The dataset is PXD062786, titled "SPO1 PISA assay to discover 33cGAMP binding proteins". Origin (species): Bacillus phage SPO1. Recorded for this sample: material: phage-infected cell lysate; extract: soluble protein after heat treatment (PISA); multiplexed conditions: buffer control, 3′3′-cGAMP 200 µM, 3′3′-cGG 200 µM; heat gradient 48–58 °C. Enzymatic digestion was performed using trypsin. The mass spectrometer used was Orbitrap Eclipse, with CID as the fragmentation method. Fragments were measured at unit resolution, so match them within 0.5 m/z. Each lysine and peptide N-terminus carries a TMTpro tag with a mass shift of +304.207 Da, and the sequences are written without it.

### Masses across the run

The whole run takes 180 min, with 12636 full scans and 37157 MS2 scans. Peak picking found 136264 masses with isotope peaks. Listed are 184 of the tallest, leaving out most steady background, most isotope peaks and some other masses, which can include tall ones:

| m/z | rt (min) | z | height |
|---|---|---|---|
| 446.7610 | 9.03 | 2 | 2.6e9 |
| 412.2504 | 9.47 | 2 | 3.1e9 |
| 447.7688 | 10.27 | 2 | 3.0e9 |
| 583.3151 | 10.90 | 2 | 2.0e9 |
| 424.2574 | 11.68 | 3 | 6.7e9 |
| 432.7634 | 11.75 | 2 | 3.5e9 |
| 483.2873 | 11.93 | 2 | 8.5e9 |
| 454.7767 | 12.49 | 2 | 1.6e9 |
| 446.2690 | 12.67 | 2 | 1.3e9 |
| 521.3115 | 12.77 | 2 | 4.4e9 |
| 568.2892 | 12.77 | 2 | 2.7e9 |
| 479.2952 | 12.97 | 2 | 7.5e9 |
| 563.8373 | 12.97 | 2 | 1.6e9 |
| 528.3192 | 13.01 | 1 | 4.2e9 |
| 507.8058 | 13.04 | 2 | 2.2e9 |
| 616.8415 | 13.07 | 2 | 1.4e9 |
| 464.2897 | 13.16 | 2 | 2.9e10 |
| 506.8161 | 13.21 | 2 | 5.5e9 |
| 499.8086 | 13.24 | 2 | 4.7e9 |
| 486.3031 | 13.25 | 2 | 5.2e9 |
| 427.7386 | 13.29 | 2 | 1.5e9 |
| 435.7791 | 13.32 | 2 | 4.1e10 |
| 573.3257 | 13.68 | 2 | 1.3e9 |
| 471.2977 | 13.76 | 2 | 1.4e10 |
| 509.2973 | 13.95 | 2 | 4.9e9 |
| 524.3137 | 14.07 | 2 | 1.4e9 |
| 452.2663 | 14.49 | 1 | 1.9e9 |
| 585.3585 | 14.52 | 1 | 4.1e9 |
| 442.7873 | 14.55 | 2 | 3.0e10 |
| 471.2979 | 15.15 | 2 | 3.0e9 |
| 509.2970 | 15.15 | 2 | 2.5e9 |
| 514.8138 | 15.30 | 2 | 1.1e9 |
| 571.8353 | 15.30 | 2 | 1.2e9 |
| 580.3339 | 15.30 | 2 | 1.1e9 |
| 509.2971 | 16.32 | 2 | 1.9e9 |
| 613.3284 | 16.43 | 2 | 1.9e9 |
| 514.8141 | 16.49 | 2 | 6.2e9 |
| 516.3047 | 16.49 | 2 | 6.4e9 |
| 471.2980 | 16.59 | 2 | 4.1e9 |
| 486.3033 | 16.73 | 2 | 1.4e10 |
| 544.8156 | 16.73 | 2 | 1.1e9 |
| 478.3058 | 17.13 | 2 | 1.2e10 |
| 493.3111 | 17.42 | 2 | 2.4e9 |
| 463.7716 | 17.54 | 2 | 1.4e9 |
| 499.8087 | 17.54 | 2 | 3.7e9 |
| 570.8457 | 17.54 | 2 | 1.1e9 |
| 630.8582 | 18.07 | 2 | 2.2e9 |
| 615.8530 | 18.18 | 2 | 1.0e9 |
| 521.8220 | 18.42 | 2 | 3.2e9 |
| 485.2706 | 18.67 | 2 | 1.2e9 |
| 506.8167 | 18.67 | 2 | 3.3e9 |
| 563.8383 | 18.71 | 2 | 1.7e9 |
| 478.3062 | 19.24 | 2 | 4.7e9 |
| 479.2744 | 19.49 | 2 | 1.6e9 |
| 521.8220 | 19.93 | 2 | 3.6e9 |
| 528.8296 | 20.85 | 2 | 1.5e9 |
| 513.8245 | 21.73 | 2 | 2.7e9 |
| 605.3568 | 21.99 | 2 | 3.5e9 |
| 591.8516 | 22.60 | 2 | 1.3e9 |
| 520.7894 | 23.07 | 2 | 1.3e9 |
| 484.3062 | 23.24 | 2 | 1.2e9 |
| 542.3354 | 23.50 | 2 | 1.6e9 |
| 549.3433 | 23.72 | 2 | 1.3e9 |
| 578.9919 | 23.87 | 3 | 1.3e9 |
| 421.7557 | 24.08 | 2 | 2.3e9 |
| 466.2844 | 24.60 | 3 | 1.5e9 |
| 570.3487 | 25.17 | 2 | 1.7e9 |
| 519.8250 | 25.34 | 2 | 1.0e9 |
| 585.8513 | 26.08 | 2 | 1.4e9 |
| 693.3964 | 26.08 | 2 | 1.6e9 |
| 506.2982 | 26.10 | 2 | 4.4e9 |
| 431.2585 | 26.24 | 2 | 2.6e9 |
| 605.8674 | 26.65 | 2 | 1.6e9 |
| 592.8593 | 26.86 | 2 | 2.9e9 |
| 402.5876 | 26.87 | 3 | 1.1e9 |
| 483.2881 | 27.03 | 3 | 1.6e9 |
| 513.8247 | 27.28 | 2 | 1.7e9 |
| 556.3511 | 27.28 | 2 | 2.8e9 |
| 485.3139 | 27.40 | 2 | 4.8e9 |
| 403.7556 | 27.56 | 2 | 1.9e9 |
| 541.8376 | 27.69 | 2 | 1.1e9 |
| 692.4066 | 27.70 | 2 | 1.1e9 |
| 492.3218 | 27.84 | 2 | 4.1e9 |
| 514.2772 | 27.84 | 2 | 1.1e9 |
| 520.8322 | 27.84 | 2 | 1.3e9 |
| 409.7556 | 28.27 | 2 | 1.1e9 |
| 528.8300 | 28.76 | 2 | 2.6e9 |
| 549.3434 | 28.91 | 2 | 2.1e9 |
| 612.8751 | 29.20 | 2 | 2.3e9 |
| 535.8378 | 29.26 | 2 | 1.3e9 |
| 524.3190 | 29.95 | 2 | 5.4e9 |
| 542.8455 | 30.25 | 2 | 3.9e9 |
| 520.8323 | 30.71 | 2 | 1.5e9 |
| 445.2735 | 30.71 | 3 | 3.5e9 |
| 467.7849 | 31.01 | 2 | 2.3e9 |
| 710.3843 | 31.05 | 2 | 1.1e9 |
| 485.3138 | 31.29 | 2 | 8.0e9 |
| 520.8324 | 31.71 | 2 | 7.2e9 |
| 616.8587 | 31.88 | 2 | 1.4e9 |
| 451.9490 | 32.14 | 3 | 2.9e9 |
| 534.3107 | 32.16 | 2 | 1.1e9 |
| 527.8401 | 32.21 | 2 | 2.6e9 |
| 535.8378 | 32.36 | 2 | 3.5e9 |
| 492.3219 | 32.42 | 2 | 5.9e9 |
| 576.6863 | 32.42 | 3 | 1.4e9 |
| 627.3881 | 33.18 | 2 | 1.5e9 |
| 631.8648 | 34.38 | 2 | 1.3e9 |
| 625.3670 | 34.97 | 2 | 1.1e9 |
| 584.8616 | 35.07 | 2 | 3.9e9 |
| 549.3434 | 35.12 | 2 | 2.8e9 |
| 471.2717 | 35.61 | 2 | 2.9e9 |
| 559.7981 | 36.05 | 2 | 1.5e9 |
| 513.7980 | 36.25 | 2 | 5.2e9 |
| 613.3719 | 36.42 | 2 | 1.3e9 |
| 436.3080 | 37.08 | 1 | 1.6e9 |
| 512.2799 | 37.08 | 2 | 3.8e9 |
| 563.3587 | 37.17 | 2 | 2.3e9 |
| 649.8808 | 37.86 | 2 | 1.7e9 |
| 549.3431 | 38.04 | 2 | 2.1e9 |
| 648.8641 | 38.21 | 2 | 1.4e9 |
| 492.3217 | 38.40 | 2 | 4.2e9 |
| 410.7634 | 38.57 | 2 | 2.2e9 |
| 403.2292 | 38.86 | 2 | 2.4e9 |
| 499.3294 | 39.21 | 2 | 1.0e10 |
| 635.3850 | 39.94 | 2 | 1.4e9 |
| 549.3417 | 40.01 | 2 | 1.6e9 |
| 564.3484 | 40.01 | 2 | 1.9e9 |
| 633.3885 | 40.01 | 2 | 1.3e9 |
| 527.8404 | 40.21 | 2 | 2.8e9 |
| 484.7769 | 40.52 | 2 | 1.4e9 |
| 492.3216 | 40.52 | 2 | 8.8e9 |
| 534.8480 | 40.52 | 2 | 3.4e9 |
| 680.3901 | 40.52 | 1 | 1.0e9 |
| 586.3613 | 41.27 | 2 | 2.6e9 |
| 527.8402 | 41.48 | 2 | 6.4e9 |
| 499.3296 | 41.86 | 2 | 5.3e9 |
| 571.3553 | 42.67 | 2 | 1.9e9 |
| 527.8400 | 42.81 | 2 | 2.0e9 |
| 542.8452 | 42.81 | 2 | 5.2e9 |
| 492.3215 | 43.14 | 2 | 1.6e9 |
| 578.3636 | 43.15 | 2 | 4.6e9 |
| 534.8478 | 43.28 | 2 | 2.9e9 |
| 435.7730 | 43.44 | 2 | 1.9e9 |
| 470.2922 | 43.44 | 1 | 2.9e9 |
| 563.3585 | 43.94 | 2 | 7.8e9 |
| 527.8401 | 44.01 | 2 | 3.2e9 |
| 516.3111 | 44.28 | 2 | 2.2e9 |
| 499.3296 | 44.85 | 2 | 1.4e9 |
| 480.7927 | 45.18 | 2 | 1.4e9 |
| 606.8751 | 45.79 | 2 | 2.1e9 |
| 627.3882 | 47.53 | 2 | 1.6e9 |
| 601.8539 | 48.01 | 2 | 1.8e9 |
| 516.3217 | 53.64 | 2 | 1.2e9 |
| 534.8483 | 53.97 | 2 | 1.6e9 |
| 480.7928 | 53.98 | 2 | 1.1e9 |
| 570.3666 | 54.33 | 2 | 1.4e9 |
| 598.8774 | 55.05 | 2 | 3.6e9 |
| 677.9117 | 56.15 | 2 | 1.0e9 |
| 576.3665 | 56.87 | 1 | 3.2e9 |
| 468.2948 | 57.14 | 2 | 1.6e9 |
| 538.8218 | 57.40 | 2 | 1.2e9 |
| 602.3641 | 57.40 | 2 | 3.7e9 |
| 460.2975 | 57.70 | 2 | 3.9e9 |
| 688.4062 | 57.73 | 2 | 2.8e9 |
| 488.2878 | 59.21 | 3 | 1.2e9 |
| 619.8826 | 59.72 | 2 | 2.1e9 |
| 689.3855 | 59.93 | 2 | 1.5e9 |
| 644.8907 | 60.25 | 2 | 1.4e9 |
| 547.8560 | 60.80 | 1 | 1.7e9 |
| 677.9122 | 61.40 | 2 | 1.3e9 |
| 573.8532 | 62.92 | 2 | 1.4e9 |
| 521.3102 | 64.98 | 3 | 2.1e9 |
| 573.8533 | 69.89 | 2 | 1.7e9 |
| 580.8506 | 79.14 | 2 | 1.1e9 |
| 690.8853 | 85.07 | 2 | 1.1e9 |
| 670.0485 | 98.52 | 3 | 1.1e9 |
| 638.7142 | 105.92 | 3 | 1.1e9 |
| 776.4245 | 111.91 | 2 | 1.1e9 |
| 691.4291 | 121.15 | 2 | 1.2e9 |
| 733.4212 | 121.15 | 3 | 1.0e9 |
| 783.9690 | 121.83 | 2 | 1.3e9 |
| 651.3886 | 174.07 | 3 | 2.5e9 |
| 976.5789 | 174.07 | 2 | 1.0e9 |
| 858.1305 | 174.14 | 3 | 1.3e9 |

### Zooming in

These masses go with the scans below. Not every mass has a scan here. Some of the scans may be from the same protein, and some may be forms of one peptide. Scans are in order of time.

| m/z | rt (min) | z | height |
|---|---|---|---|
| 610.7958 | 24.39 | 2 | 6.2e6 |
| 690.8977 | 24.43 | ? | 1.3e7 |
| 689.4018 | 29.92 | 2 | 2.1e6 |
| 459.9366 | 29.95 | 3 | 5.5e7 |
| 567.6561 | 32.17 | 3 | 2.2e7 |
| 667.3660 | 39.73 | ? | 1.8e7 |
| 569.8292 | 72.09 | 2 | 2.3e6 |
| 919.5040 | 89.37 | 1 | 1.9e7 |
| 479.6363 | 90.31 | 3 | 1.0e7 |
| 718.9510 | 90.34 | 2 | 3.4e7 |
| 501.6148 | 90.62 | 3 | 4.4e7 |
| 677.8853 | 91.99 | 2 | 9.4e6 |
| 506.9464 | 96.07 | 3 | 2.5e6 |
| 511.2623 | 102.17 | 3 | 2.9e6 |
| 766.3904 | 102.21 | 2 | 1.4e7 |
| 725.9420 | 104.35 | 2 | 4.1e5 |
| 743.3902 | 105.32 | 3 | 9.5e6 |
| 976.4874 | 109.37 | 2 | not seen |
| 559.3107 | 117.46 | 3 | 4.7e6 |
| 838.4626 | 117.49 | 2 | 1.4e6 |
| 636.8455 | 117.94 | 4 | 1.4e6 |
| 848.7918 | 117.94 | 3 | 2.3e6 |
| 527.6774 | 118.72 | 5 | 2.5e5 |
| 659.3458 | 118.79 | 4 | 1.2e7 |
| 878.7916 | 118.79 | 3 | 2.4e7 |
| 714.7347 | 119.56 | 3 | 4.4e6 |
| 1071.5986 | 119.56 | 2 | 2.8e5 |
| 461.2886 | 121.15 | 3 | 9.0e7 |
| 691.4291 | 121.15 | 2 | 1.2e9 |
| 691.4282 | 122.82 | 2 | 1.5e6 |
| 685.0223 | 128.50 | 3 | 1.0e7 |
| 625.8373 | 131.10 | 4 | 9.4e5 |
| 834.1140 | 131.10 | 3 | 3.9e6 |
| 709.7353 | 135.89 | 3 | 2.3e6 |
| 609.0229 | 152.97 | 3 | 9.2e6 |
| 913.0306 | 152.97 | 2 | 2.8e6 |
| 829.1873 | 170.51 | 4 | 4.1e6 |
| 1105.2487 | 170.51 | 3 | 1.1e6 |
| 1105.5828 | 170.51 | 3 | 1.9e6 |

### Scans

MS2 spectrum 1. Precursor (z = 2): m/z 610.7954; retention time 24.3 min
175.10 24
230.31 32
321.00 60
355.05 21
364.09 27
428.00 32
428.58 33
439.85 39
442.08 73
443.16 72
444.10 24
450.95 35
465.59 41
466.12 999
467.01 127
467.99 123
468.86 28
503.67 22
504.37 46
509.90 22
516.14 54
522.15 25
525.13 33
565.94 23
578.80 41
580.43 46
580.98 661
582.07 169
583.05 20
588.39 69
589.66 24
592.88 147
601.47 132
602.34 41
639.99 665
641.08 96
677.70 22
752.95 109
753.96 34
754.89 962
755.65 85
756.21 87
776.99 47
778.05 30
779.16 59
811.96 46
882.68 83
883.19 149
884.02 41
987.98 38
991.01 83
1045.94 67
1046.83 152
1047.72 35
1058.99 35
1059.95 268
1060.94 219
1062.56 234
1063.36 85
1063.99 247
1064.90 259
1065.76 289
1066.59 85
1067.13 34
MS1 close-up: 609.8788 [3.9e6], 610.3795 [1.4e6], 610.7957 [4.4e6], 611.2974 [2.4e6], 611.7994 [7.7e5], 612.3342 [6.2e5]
Assigned peaks: 466.12 -> y4, 580.98 -> y5 +D, 752.95 -> y7 +GD, 525.13 -> b2 +YG, 639.99 -> b3 +D, 754.89 -> b4 +D, 811.96 -> b5 +G, 883.19 -> b6 +A, 601.47 -> prec-18^2+, 467.01 -> y4 iso1, 582.07 -> y5 iso1, 641.08 -> b3 iso1, 753.96 -> y7 iso1, 884.02 -> b6 iso1
Top candidate: YGDDGAYR, probability 98%

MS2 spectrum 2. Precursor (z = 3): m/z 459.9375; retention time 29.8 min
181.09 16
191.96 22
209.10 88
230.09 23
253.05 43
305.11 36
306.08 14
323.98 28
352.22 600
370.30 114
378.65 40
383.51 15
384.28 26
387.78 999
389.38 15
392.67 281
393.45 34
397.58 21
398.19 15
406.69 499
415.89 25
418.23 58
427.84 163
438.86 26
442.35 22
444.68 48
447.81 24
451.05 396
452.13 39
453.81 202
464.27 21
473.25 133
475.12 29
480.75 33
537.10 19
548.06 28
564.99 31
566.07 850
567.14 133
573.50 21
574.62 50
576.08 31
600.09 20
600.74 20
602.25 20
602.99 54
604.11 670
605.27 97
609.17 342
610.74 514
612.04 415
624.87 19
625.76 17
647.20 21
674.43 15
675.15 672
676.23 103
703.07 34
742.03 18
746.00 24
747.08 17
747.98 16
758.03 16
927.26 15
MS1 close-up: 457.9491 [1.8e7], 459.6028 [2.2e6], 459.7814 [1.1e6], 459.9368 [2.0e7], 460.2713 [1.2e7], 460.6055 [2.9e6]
Assigned peaks: 451.05 -> y1 +K, 566.07 -> y2 +D, 703.07 -> y3 +H, 352.22 -> y3^2+, 387.78 -> y4^2+ +A, 480.75 -> y6^2+ +GE, 418.23 -> b1 +I, 475.12 -> b2 +G, 604.11 -> b3 +E, 675.15 -> b4 +A, 406.69 -> b5^2+ +H, 927.26 -> b6 +D, 464.27 -> b6^2+, 548.06 -> y2-18, 576.08 -> a3, 453.81 -> prec-18^3+, 567.14 -> y2 iso1, 605.27 -> b3 iso1, 676.23 -> b4 iso1
Top candidate: IGEAHDK, probability 99%

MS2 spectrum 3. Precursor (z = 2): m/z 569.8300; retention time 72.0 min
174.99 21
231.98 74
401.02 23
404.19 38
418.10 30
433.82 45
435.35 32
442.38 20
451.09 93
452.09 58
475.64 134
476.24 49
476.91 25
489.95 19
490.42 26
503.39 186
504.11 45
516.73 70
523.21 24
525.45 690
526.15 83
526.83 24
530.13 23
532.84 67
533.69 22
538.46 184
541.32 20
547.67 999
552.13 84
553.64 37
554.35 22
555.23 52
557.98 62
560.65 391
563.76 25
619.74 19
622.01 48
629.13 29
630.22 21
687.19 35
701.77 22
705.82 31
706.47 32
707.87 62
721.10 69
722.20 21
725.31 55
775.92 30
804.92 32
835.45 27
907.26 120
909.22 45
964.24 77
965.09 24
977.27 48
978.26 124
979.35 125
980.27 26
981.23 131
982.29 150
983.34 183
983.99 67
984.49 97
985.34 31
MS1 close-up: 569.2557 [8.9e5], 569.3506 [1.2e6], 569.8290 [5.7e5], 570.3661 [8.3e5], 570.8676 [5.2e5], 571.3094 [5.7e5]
Assigned peaks: 174.99 -> y1 +R, 418.10 -> y3 +NE, 687.19 -> y6 +AVV, 523.21 -> b2 +FA, 622.01 -> b3 +V, 721.10 -> b4 +V, 835.45 -> b5 +N, 964.24 -> b6 +E, 401.02 -> y3-17, 560.65 -> prec-18^2+, 722.20 -> b4 iso1, 965.09 -> b6 iso1
Top candidate: FAVVNER, probability 90%

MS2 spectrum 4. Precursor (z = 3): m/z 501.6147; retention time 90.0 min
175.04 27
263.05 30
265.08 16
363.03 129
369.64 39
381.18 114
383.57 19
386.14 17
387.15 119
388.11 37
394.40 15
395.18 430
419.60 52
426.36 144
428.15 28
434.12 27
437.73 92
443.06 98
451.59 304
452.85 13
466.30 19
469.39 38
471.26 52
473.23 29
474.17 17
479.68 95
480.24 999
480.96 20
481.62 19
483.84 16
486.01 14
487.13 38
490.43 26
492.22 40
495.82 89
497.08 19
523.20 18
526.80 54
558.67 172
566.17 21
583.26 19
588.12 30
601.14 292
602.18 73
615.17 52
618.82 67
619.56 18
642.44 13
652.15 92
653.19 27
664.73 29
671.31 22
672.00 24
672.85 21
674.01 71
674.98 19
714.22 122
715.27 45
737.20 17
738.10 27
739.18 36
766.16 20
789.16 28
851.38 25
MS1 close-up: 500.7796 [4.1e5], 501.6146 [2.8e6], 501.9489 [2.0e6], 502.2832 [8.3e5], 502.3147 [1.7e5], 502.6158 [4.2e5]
Assigned peaks: 175.04 -> y1 +R, 387.15 -> y3 +LV, 601.14 -> y5 +VD, 714.22 -> y6 +I, 851.38 -> y7 +H, 426.36 -> y7^2+, 652.15 -> b3 +M(ox)AE, 789.16 -> b4 +H, 395.18 -> b4^2+, 451.59 -> b5^2+ +I, 558.67 -> b7^2+ +VD, 615.17 -> b8^2+ +L, 664.73 -> b9^2+ +V, 443.06 -> b5-18^2+ or b5-17^2+, 495.82 -> prec-18^3+, 388.11 -> y3 iso1, 602.18 -> y5 iso1, 653.19 -> b3 iso1, 715.27 -> y6 iso1
Top candidate: M(ox)AEHIVDLVR, probability 99%

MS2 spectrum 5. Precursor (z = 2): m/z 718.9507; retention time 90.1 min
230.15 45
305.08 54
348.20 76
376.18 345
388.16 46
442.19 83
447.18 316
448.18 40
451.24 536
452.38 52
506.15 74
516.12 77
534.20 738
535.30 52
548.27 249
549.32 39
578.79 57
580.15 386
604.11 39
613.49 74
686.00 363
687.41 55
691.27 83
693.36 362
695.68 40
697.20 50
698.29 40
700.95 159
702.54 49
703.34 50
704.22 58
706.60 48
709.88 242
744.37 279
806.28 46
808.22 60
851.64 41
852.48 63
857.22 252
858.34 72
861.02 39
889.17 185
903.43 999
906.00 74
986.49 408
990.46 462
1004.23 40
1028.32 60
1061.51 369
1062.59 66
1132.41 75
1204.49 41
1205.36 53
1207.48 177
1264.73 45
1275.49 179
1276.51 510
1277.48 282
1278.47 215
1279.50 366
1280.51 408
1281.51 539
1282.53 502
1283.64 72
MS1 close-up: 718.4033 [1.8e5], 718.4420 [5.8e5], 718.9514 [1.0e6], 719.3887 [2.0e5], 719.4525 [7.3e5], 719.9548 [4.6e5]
Assigned peaks: 451.24 -> y1 +K, 580.15 -> y2 +E, 693.36 -> y3 +I, 903.43 -> y5 +PI, 990.46 -> y6 +S, 1061.51 -> y7 +A, 376.18 -> b1 +A, 447.18 -> b2 +A, 534.20 -> b3 +S, 744.37 -> b5 +PI, 986.49 -> b7 +IE, 516.12 -> b3-18, 348.20 -> a1, 506.15 -> a3, 709.88 -> prec-18^2+, 448.18 -> b2 iso1, 535.30 -> b3 iso1, 1062.59 -> y7 iso1
Top candidate: AASPIIEK, probability 99%

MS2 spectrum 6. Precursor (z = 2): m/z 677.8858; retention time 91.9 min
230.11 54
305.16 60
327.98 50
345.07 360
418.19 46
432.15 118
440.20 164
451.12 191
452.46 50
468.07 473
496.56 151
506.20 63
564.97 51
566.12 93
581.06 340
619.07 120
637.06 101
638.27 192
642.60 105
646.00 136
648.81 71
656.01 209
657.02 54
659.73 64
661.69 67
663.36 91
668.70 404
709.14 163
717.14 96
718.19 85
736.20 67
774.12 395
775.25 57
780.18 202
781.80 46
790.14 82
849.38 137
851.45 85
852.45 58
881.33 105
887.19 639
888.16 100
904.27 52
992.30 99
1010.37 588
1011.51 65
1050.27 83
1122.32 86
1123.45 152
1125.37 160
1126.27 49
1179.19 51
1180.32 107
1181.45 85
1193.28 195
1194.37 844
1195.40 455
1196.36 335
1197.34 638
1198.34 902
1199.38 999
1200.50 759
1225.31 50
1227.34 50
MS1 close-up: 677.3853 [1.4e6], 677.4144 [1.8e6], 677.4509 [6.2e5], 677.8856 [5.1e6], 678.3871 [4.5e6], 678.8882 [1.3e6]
Assigned peaks: 345.07 -> y3 +IGR, 646.00 -> y6 +ATE, 717.14 -> y7 +A, 774.12 -> y8 +G, 887.19 -> y9 +L, 468.07 -> b1 +Y, 581.06 -> b2 +L, 638.27 -> b3 +G, 709.14 -> b4 +A, 780.18 -> b5 +A, 881.33 -> b6 +T, 1010.37 -> b7 +E, 1123.45 -> b8 +I, 1180.32 -> b9 +G, 327.98 -> y3-17, 992.30 -> b7-18, 440.20 -> a1, 668.70 -> prec-18^2+, 775.25 -> y8 iso1, 888.16 -> y9 iso1, 1011.51 -> b7 iso1, 1181.45 -> b9 iso1
Top candidate: YLGAATEIGR, probability 99%

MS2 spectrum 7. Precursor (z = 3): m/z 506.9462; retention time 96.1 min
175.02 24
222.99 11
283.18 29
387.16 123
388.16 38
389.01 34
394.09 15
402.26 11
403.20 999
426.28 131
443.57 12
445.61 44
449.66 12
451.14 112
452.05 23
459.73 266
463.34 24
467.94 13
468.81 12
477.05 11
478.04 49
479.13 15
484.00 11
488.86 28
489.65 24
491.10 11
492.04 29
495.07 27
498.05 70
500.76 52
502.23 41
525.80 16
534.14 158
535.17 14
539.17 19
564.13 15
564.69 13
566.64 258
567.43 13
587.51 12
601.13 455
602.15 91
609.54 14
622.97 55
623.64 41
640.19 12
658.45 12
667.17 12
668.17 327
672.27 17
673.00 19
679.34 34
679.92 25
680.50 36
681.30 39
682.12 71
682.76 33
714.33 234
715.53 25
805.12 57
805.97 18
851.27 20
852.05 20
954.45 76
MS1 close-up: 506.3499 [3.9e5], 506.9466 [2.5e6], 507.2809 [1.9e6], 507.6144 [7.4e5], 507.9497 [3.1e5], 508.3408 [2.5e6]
Compared with scan 4, this peptide measures about 15.99 Da heavier. Recurring here: scan 4's y1, y3, y5, y6, y7 and y7^2+. Moved by the same mass, divided by the ion's charge: that scan's b3 to 668.17, b4 to 805.12, b4^2+ to 403.20, b5^2+ to 459.73, b7^2+ to 566.64.
Assigned peaks: 175.02 -> y1 +R, 387.16 -> y3 +LV, 502.23 -> y4 +D, 601.13 -> y5 +V, 714.33 -> y6 +I, 851.27 -> y7 +H, 426.28 -> y7^2+, 668.17 -> b3 +M(diox)AE, 805.12 -> b4 +H, 403.20 -> b4^2+, 459.73 -> b5^2+ +I, 566.64 -> b7^2+ +VD, 451.14 -> b5-18^2+ or b5-17^2+, 388.16 -> y3 iso1, 602.15 -> y5 iso1, 805.97 -> b4 iso1
Top candidate: M(diox)AEHIVDLVR, probability 90%

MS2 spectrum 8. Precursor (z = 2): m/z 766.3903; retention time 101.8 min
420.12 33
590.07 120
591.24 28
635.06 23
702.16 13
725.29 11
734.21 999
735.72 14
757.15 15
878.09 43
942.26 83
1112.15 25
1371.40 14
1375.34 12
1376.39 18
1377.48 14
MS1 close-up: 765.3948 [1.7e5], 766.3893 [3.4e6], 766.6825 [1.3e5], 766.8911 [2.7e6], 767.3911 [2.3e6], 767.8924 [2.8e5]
Assigned peaks: 590.07 -> y6, 942.26 -> b5, 591.24 -> y6 iso1
Top candidate: DM(ox)FIDIGASSR, probability 90%

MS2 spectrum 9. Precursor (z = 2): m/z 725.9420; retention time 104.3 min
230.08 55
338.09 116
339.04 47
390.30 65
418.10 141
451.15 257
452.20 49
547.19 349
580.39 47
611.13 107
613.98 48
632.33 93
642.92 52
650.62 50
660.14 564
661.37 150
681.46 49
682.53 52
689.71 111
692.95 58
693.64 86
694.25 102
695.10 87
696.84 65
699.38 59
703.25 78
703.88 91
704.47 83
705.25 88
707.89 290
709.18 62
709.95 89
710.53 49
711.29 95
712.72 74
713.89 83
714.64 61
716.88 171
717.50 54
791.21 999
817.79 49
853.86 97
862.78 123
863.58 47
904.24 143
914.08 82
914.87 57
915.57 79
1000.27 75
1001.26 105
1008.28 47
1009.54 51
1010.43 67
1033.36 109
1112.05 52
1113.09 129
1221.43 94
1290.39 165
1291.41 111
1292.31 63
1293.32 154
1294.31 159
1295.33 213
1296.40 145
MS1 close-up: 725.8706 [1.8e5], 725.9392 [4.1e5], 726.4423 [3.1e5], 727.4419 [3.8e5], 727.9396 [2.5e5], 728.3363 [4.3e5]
Assigned peaks: 451.15 -> y1 +K, 694.25 -> y3 +NE, 791.21 -> y4 +P, 904.24 -> y5 +I, 1033.36 -> y6 +E, 418.10 -> b1 +L, 547.19 -> b2 +E, 660.14 -> b3 +I, 1000.27 -> b6 +PNE, 632.33 -> a3, 716.88 -> prec-18^2+, 452.20 -> y1 iso1
Top candidate: LEIPNEK, probability 99%

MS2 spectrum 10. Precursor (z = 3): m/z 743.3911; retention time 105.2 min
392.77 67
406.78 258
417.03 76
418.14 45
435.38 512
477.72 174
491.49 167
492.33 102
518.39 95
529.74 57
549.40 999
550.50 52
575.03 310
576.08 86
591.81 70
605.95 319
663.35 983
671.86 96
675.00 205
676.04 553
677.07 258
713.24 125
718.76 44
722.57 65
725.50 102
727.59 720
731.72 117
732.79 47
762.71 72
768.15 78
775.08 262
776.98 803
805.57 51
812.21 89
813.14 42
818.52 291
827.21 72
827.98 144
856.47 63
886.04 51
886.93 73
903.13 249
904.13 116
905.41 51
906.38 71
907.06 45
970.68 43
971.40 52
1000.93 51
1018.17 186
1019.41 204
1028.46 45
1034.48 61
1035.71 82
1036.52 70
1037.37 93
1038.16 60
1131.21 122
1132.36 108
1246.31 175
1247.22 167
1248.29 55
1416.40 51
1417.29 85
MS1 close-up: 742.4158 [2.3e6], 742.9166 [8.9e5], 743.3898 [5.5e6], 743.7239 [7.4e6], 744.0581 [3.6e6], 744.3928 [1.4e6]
Assigned peaks: 417.03 -> y5, 575.03 -> y7 +GT, 676.04 -> y8 +T, 775.08 -> y9 +V, 903.13 -> y10 +Q, 1018.17 -> y11 +D, 1131.21 -> y12 +L, 1246.31 -> y13 +D, 1416.40 -> y15 +GI, 518.39 -> y16^3+ +H, 675.00 -> b4, 812.21 -> b5 +H, 406.78 -> b5^2+, 435.38 -> b6^2+ +G, 491.49 -> b7^2+ +I, 549.40 -> b8^2+ +D, 605.95 -> b9^2+ +L, 663.35 -> b10^2+ +D, 727.59 -> b11^2+ +Q, 827.21 -> b13^2+ +VT, 906.38 -> b15^2+ +GT, 970.68 -> b17^2+ +GA, 776.98 -> y16^2+ or b12^2+, 576.08 -> y7 iso1, 677.07 -> y8 iso1, 813.14 -> b5 iso1, 904.13 -> y10 iso1, 1132.36 -> y12 iso1, 1247.22 -> y13 iso1
Top candidate: LAGEHGIDLDQVTGTGAGGR, probability 99%

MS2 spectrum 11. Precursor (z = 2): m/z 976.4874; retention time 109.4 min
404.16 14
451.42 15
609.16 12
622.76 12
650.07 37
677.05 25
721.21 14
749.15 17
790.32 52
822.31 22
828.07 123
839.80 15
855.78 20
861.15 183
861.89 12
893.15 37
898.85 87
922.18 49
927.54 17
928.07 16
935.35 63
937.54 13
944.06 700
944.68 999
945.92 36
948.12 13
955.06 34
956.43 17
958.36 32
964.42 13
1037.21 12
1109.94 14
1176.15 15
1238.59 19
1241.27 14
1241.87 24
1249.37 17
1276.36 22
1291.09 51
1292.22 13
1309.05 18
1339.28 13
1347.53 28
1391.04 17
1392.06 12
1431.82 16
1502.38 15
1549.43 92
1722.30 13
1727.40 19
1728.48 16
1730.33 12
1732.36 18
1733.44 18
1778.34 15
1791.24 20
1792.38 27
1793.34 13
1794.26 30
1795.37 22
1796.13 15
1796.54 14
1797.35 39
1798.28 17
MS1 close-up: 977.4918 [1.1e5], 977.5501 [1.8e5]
Assigned peaks: none
Top candidate: SEEVM(ox)YQGVLSYAR, probability 90%

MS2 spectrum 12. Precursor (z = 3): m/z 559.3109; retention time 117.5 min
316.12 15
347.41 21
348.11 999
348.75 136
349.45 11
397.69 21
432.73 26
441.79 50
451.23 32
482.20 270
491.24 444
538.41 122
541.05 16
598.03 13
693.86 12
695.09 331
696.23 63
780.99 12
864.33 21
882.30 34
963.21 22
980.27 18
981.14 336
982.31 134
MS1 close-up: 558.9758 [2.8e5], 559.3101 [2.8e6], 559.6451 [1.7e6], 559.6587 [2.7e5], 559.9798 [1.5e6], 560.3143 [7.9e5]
Assigned peaks: 451.23 -> y1 +K, 598.03 -> y2 +M(ox), 695.09 -> y3 +P, 348.11 -> y3^2+, 397.69 -> y4^2+ +V, 882.30 -> b5, 441.79 -> b5^2+, 981.14 -> b6 +V, 491.24 -> b6^2+, 432.73 -> b5-18^2+, 963.21 -> b6-18, 482.20 -> b6-18^2+, 696.23 -> y3 iso1, 982.31 -> b6 iso1
Top candidate: DVFDTVPM(ox)K, probability 99%

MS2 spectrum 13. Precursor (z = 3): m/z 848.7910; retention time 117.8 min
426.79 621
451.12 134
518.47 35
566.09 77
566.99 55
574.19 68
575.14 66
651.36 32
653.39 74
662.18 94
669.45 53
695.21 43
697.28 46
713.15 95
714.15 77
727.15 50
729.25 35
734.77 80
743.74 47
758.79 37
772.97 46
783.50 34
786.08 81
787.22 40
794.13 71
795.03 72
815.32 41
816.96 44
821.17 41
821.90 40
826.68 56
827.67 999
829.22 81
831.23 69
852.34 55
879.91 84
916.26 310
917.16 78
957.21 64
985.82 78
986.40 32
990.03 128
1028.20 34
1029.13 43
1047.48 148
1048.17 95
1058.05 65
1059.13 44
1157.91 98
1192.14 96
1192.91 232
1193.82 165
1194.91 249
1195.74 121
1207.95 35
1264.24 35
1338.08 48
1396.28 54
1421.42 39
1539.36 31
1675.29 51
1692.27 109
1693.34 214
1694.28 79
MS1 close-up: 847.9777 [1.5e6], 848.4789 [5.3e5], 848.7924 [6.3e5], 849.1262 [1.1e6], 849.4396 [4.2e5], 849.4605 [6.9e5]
Assigned peaks: 451.12 -> y1 +K, 566.09 -> y2 +D, 713.15 -> y3 +F, 957.21 -> y5 +ED, 852.34 -> b2 +KD, 426.79 -> b2^2+, 662.18 -> b7^2+, 743.74 -> b8^2+ +Y, 916.26 -> b11^2+ +TED, 990.03 -> b12^2+ +F, 1047.48 -> b13^2+ +D, 695.21 -> y3-18, 734.77 -> b8-18^2+, 786.08 -> b9-17^2+
Top candidate: KDPSISSYTEDFDK, probability 99%

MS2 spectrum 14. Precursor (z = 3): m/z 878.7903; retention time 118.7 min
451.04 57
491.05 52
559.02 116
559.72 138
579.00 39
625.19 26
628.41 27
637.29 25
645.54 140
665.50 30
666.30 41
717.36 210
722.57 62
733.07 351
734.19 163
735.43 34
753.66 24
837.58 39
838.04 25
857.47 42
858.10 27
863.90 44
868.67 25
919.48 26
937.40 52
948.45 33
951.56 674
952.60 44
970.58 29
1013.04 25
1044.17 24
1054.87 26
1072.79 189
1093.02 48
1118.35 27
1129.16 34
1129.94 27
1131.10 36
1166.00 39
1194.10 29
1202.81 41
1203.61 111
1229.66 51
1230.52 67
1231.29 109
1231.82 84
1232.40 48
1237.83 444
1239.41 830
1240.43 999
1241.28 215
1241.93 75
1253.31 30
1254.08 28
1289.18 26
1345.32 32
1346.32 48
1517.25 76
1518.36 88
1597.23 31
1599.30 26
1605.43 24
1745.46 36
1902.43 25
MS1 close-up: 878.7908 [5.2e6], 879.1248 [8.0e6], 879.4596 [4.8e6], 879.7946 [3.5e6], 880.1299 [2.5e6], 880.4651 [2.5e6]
Assigned peaks: 451.04 -> y1 +K, 579.00 -> y2 +Q, 733.07 -> y4 +PG, 559.72 -> y7^2+ +RVE, 645.54 -> y9^2+ +GD, 970.58 -> y15^2+, 1072.79 -> y17^2+ +GF, 491.05 -> b2 +GE, 1129.16 -> b8, 1345.32 -> b10 +SE, 1517.25 -> b12 +GD, 951.56 -> b15^2+ +RVE, 734.19 -> y4 iso1, 1518.36 -> b12 iso1
Top candidate: GEGFTSFVSEGDRVEPGQK, probability 99%

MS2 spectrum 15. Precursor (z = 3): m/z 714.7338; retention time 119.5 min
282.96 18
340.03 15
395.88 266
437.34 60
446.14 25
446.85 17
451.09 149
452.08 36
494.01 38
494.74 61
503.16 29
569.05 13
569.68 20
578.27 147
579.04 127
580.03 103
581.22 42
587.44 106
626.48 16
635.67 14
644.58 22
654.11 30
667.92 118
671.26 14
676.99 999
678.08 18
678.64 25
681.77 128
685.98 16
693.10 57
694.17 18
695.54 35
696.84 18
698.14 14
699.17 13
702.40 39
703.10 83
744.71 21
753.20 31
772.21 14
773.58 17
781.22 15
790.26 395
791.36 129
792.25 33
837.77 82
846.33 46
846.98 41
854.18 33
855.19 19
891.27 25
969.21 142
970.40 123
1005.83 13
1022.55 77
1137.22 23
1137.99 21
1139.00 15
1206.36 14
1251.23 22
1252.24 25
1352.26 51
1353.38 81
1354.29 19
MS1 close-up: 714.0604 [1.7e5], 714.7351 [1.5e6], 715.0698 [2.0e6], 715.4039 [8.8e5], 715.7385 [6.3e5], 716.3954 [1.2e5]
Assigned peaks: 451.09 -> y1 +K, 693.10 -> y3 +LE, 790.26 -> y4 +P, 395.88 -> y4^2+, 891.27 -> y5 +T, 446.14 -> y5^2+, 503.16 -> y6^2+ +N, 587.44 -> y8^2+ +PA, 644.58 -> y9^2+ +D, 744.71 -> y11^2+ +VT, 654.11 -> b3 +SYV, 753.20 -> b4 +V, 854.18 -> b5 +T, 969.21 -> b6 +D, 1137.22 -> b8 +PA, 1251.23 -> b9 +N, 1352.26 -> b10 +T, 676.99 -> b10^2+, 846.33 -> b13^2+ +PLE, 578.27 -> y8-18^2+, 837.77 -> b13-18^2+ or b13-17^2+, 452.08 -> y1 iso1, 694.17 -> y3 iso1, 791.36 -> y4 iso1, 855.19 -> b5 iso1
Top candidate: SYVVTDPANTPLEK, probability 99%

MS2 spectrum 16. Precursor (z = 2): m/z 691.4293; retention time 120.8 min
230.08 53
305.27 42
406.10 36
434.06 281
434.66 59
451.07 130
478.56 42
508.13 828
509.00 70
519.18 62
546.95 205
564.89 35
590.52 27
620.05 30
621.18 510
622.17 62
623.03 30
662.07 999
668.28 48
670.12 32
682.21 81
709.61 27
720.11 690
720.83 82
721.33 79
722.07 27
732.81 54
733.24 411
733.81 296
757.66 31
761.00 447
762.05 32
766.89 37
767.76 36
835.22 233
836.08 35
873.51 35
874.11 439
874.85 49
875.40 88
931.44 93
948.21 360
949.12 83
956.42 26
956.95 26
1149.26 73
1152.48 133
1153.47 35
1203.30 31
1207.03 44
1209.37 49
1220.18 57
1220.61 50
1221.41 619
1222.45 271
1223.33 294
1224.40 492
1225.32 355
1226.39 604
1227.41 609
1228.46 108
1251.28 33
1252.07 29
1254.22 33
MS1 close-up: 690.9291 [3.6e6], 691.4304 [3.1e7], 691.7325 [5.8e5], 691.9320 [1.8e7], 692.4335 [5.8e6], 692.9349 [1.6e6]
Assigned peaks: 451.07 -> y1 +K, 508.13 -> y2 +G, 621.18 -> y3 +L, 720.11 -> y4 +V, 835.22 -> y5 +D, 948.21 -> y6 +L, 434.06 -> b1 +E, 546.95 -> b2 +L, 662.07 -> b3 +D, 761.00 -> b4 +V, 874.11 -> b5 +L, 406.10 -> a1, 519.18 -> a2, 931.44 -> b6 or y6-17, 682.21 -> prec-18^2+, 509.00 -> y2 iso1, 622.17 -> y3 iso1, 762.05 -> b4 iso1, 836.08 -> y5 iso1, 949.12 -> y6 iso1
Top candidate: ELDVLGK, probability 98%

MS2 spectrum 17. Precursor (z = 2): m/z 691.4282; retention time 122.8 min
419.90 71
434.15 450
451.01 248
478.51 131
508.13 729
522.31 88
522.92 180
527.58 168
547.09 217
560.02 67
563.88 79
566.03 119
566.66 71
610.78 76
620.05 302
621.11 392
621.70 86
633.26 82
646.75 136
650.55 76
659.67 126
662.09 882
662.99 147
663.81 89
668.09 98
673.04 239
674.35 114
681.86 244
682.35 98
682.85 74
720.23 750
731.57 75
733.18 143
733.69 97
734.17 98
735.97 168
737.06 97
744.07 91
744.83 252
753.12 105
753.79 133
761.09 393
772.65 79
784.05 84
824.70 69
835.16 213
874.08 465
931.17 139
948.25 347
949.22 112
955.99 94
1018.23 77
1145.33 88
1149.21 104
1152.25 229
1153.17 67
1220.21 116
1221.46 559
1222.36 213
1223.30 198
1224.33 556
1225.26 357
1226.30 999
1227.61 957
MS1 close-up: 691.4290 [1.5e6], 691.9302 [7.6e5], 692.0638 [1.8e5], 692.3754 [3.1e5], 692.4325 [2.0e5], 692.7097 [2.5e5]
Same precursor as scan 16, but 2 min later. The peaks in common include scan 16's b4, b5, y1, y2, y3, y4, y5 and y6.
Assigned peaks: 451.01 -> y1 +K, 508.13 -> y2 +G, 621.11 -> y3 +L, 720.23 -> y4 +V, 835.16 -> y5 +D, 948.25 -> y6 +L, 434.15 -> b1 +E, 547.09 -> b2 +L, 662.09 -> b3 +D, 761.09 -> b4 +V, 874.08 -> b5 +L, 931.17 -> b6 +G, 682.35 -> prec-18^2+, 662.99 -> b3 iso1, 949.22 -> y6 iso1
Top candidate: ELDVLGK, probability 98%

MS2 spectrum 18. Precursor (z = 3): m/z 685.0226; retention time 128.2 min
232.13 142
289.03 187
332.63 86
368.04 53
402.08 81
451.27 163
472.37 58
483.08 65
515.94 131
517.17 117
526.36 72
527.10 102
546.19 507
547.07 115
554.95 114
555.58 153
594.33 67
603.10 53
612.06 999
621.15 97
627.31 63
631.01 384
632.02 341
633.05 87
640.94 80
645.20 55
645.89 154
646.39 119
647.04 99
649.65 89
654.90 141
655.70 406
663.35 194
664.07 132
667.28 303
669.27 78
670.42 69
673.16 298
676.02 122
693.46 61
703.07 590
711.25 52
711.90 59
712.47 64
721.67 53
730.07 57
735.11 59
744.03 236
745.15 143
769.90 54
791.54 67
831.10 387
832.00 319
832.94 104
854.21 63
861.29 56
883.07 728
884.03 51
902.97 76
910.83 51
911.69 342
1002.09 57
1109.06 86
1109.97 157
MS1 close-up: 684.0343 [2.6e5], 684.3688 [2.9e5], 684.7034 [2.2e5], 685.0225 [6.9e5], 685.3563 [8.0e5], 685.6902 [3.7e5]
Assigned peaks: 289.03 -> y3 +GGR, 402.08 -> y4 +L, 515.94 -> y5 +N, 631.01 -> y6 +D, 744.03 -> y7 +I, 831.10 -> y8 +S, 472.37 -> y9^2+ +L, 664.07 -> b3 +M(ox)VI, 332.63 -> b3^2+, 735.11 -> b4 +A, 555.58 -> b8^2+, 612.06 -> b9^2+ +L, 655.70 -> b10^2+ +S, 883.07 -> b14^2+, 911.69 -> b15^2+ +G, 546.19 -> b8-18^2+, 745.15 -> y7 iso1
Top candidate: M(ox)VIADDSGLSIDNLGGR, probability 99%

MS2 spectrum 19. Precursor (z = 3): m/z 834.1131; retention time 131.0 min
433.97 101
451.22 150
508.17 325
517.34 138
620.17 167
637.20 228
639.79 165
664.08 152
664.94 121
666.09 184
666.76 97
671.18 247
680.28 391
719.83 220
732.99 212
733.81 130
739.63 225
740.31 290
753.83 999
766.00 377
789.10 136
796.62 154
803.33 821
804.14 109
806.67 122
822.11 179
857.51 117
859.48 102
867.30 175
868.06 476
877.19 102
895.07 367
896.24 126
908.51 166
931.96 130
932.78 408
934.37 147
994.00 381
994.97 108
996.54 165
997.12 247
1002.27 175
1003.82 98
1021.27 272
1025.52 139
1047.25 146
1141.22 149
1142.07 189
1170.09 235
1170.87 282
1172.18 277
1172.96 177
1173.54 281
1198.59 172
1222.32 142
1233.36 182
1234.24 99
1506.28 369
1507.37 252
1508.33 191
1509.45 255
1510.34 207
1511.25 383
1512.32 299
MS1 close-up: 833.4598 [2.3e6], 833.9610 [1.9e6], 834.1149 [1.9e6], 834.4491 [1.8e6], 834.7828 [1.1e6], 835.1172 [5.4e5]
Assigned peaks: 451.22 -> y1 +K, 508.17 -> y2 +G, 637.20 -> y3 +E, 766.00 -> y4 +E, 895.07 -> y5 +E, 1141.22 -> y7 +FV, 639.79 -> y8^2+ +H, 740.31 -> y11^2+ +GGS, 796.62 -> y12^2+ +I, 1021.27 -> b6, 1222.32 -> b9 +GGS, 680.28 -> b10^2+ +H, 753.83 -> b11^2+ +F, 803.33 -> b12^2+ +V, 868.06 -> b13^2+ +E, 932.78 -> b14^2+ +E, 997.12 -> b15^2+ +E, 1025.52 -> b16^2+ +G, 433.97 -> y1-17, 620.17 -> y3-17, 877.19 -> y5-18, 664.08 -> b3-17, 671.18 -> b10-18^2+, 896.24 -> y5 iso1
Top candidate: YNVNIIGGSHFVEEEGK, probability 99%

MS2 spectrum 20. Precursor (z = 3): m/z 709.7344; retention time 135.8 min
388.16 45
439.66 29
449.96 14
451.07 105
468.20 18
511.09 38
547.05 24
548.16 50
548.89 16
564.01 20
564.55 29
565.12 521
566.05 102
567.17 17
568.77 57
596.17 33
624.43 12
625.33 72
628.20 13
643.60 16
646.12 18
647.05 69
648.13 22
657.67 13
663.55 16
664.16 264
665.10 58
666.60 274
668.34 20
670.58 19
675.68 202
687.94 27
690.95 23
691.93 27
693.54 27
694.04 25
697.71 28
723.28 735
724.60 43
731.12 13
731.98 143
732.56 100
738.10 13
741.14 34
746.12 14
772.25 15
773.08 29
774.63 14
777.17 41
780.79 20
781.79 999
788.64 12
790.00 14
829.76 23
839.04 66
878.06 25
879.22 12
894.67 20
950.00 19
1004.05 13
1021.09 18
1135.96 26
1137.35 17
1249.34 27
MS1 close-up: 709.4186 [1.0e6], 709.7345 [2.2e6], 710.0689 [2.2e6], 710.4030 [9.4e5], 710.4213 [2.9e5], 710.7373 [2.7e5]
Assigned peaks: 451.07 -> y1 +K, 565.12 -> y2 +N, 664.16 -> y3 +V, 777.17 -> y4 +L, 439.66 -> y5^2+ +T, 511.09 -> b7^2+, 568.77 -> b8^2+ +D, 1249.34 -> b9 +I, 625.33 -> b9^2+, 675.68 -> b10^2+ +T, 731.98 -> b11^2+ +L, 781.79 -> b12^2+ +V, 547.05 -> y2-18, 548.16 -> y2-17, 666.60 -> b10-18^2+, 723.28 -> b11-18^2+, 596.17 -> a3, 566.05 -> y2 iso1, 665.10 -> y3 iso1
Top candidate: YVGPNDADITLVNK, probability 99%

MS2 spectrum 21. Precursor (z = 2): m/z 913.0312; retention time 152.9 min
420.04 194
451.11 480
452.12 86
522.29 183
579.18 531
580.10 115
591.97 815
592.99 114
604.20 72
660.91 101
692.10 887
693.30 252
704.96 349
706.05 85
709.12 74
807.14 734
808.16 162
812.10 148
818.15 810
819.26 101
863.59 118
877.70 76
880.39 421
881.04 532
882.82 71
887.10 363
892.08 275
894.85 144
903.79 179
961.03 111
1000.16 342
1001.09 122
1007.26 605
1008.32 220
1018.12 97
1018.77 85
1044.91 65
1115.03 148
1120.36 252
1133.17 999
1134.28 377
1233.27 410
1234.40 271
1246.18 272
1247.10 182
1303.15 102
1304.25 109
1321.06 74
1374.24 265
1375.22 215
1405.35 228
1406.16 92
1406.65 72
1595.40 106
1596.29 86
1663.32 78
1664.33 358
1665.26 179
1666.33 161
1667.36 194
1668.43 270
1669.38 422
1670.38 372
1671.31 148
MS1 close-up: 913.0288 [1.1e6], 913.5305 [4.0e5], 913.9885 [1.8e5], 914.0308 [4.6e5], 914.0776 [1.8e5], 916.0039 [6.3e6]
Assigned peaks: 451.11 -> y1 +K, 579.18 -> y3 +GA, 692.10 -> y4 +I, 807.14 -> y5 +D, 1007.26 -> y7 +SI, 1120.36 -> y8 +I, 420.04 -> b1 +D, 591.97 -> b3 +GD, 704.96 -> b4 +I, 818.15 -> b5 +I, 1018.12 -> b7 +SI, 1133.17 -> b8 +D, 887.10 -> b6-18, 1000.16 -> b7-18, 903.79 -> prec-18^2+, 452.12 -> y1 iso1, 580.10 -> y3 iso1, 592.99 -> b3 iso1, 706.05 -> b4 iso1, 808.16 -> y5 iso1, 819.26 -> b5 iso1, 1001.09 -> b7-18 iso1, 1008.32 -> y7 iso1, 1134.28 -> b8 iso1
Top candidate: DGDIISIDIGAK, probability 99%

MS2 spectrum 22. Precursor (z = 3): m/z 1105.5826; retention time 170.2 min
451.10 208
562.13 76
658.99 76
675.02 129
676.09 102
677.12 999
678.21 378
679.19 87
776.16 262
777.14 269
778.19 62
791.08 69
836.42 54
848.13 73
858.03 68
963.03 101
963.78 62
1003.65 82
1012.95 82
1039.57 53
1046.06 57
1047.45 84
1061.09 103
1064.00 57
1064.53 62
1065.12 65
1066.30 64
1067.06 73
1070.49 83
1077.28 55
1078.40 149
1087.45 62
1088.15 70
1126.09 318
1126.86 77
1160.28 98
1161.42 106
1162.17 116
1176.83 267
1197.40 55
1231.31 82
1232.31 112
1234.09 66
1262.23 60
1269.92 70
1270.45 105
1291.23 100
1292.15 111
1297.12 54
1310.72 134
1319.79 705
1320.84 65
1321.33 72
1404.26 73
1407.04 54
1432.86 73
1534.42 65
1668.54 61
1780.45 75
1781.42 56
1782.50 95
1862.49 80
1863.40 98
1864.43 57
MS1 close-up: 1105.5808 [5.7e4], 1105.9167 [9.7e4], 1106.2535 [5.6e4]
Assigned peaks: 451.10 -> y1 +K, 677.12 -> y3 +PE, 791.08 -> y4 +N, 848.13 -> y5 +G, 963.03 -> y6 +D, 1291.23 -> y9 +NLT, 1077.28 -> y17^2+, 1319.79 -> y22^2+, 675.02 -> b4, 776.16 -> b5 +T, 1231.31 -> b10, 1780.45 -> b15, 658.99 -> y3-18, 1160.28 -> b9 or y8-17, 678.21 -> y3 iso1, 1781.42 -> b15 iso1
Top candidate: VSALTPSTVASDM(ox)SIELNLTDGNPEK via the M+1 peak, probability 50% / VSALTPSTVASDM(ox)SIELN(deam)LTDGNPEK, probability 50%

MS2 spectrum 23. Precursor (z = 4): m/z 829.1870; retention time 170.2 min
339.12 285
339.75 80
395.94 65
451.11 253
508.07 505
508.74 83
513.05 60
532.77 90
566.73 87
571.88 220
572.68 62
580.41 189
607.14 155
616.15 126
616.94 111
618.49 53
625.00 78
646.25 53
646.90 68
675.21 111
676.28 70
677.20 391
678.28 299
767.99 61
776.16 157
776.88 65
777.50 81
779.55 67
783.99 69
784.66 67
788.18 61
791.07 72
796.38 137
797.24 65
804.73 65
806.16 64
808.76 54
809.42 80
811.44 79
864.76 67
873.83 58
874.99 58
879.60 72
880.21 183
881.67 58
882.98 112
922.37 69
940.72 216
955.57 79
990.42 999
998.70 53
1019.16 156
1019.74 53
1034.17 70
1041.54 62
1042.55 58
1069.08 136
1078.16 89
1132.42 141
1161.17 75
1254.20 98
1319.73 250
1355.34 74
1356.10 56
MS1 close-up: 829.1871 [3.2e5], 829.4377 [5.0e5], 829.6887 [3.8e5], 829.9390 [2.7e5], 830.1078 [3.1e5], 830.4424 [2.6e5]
Assigned peaks: 451.11 -> y1 +K, 677.20 -> y3 +PE, 339.12 -> y3^2+, 532.77 -> y7^2+, 646.25 -> y9^2+ +NL, 940.72 -> y14^2+, 675.21 -> b4, 776.16 -> b5 +T, 616.15 -> b10^2+, 1069.08 -> b18^2+
Top candidate: VSALTPSTVASDM(ox)SIELNLTDGNPEK, probability 99%

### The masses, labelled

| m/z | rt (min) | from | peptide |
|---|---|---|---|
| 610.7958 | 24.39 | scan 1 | YGDDGAYR |
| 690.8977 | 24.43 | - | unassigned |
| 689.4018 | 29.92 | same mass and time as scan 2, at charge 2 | IGEAHDK |
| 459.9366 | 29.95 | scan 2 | IGEAHDK |
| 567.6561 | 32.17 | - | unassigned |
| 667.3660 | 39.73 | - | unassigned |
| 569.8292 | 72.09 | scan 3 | FAVVNER |
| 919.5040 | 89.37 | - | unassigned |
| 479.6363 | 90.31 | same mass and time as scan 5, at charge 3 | AASPIIEK |
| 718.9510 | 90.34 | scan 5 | AASPIIEK |
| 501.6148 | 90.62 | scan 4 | M(ox)AEHIVDLVR |
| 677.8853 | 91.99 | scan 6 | YLGAATEIGR |
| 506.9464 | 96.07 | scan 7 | M(diox)AEHIVDLVR |
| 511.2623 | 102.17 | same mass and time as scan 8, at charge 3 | DM(ox)FIDIGASSR |
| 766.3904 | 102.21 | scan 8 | DM(ox)FIDIGASSR |
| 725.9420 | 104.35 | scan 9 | LEIPNEK |
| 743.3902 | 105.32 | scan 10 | LAGEHGIDLDQVTGTGAGGR |
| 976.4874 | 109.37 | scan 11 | SEEVM(ox)YQGVLSYAR |
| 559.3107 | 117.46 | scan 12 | DVFDTVPM(ox)K |
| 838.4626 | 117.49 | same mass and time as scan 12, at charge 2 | DVFDTVPM(ox)K |
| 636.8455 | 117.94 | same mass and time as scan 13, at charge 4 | KDPSISSYTEDFDK |
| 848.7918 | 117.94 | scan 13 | KDPSISSYTEDFDK |
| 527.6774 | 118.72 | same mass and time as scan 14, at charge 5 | GEGFTSFVSEGDRVEPGQK |
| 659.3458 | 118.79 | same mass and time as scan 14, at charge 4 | GEGFTSFVSEGDRVEPGQK |
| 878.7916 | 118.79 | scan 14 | GEGFTSFVSEGDRVEPGQK |
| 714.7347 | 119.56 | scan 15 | SYVVTDPANTPLEK |
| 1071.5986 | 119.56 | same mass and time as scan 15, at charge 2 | SYVVTDPANTPLEK |
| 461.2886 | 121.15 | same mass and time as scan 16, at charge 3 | ELDVLGK |
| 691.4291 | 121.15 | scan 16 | ELDVLGK |
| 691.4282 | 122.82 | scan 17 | ELDVLGK |
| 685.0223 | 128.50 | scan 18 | M(ox)VIADDSGLSIDNLGGR |
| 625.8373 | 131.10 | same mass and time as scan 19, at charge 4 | YNVNIIGGSHFVEEEGK |
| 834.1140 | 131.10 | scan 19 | YNVNIIGGSHFVEEEGK |
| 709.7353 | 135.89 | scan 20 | YVGPNDADITLVNK |
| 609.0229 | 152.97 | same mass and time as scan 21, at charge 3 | DGDIISIDIGAK |
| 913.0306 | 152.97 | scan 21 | DGDIISIDIGAK |
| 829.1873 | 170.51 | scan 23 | VSALTPSTVASDM(ox)SIELNLTDGNPEK |
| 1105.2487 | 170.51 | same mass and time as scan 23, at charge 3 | VSALTPSTVASDM(ox)SIELNLTDGNPEK |
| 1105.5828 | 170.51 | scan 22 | VSALTPSTVASDM(ox)SIELNLTDGNPEK via the M+1 peak (uncertain) |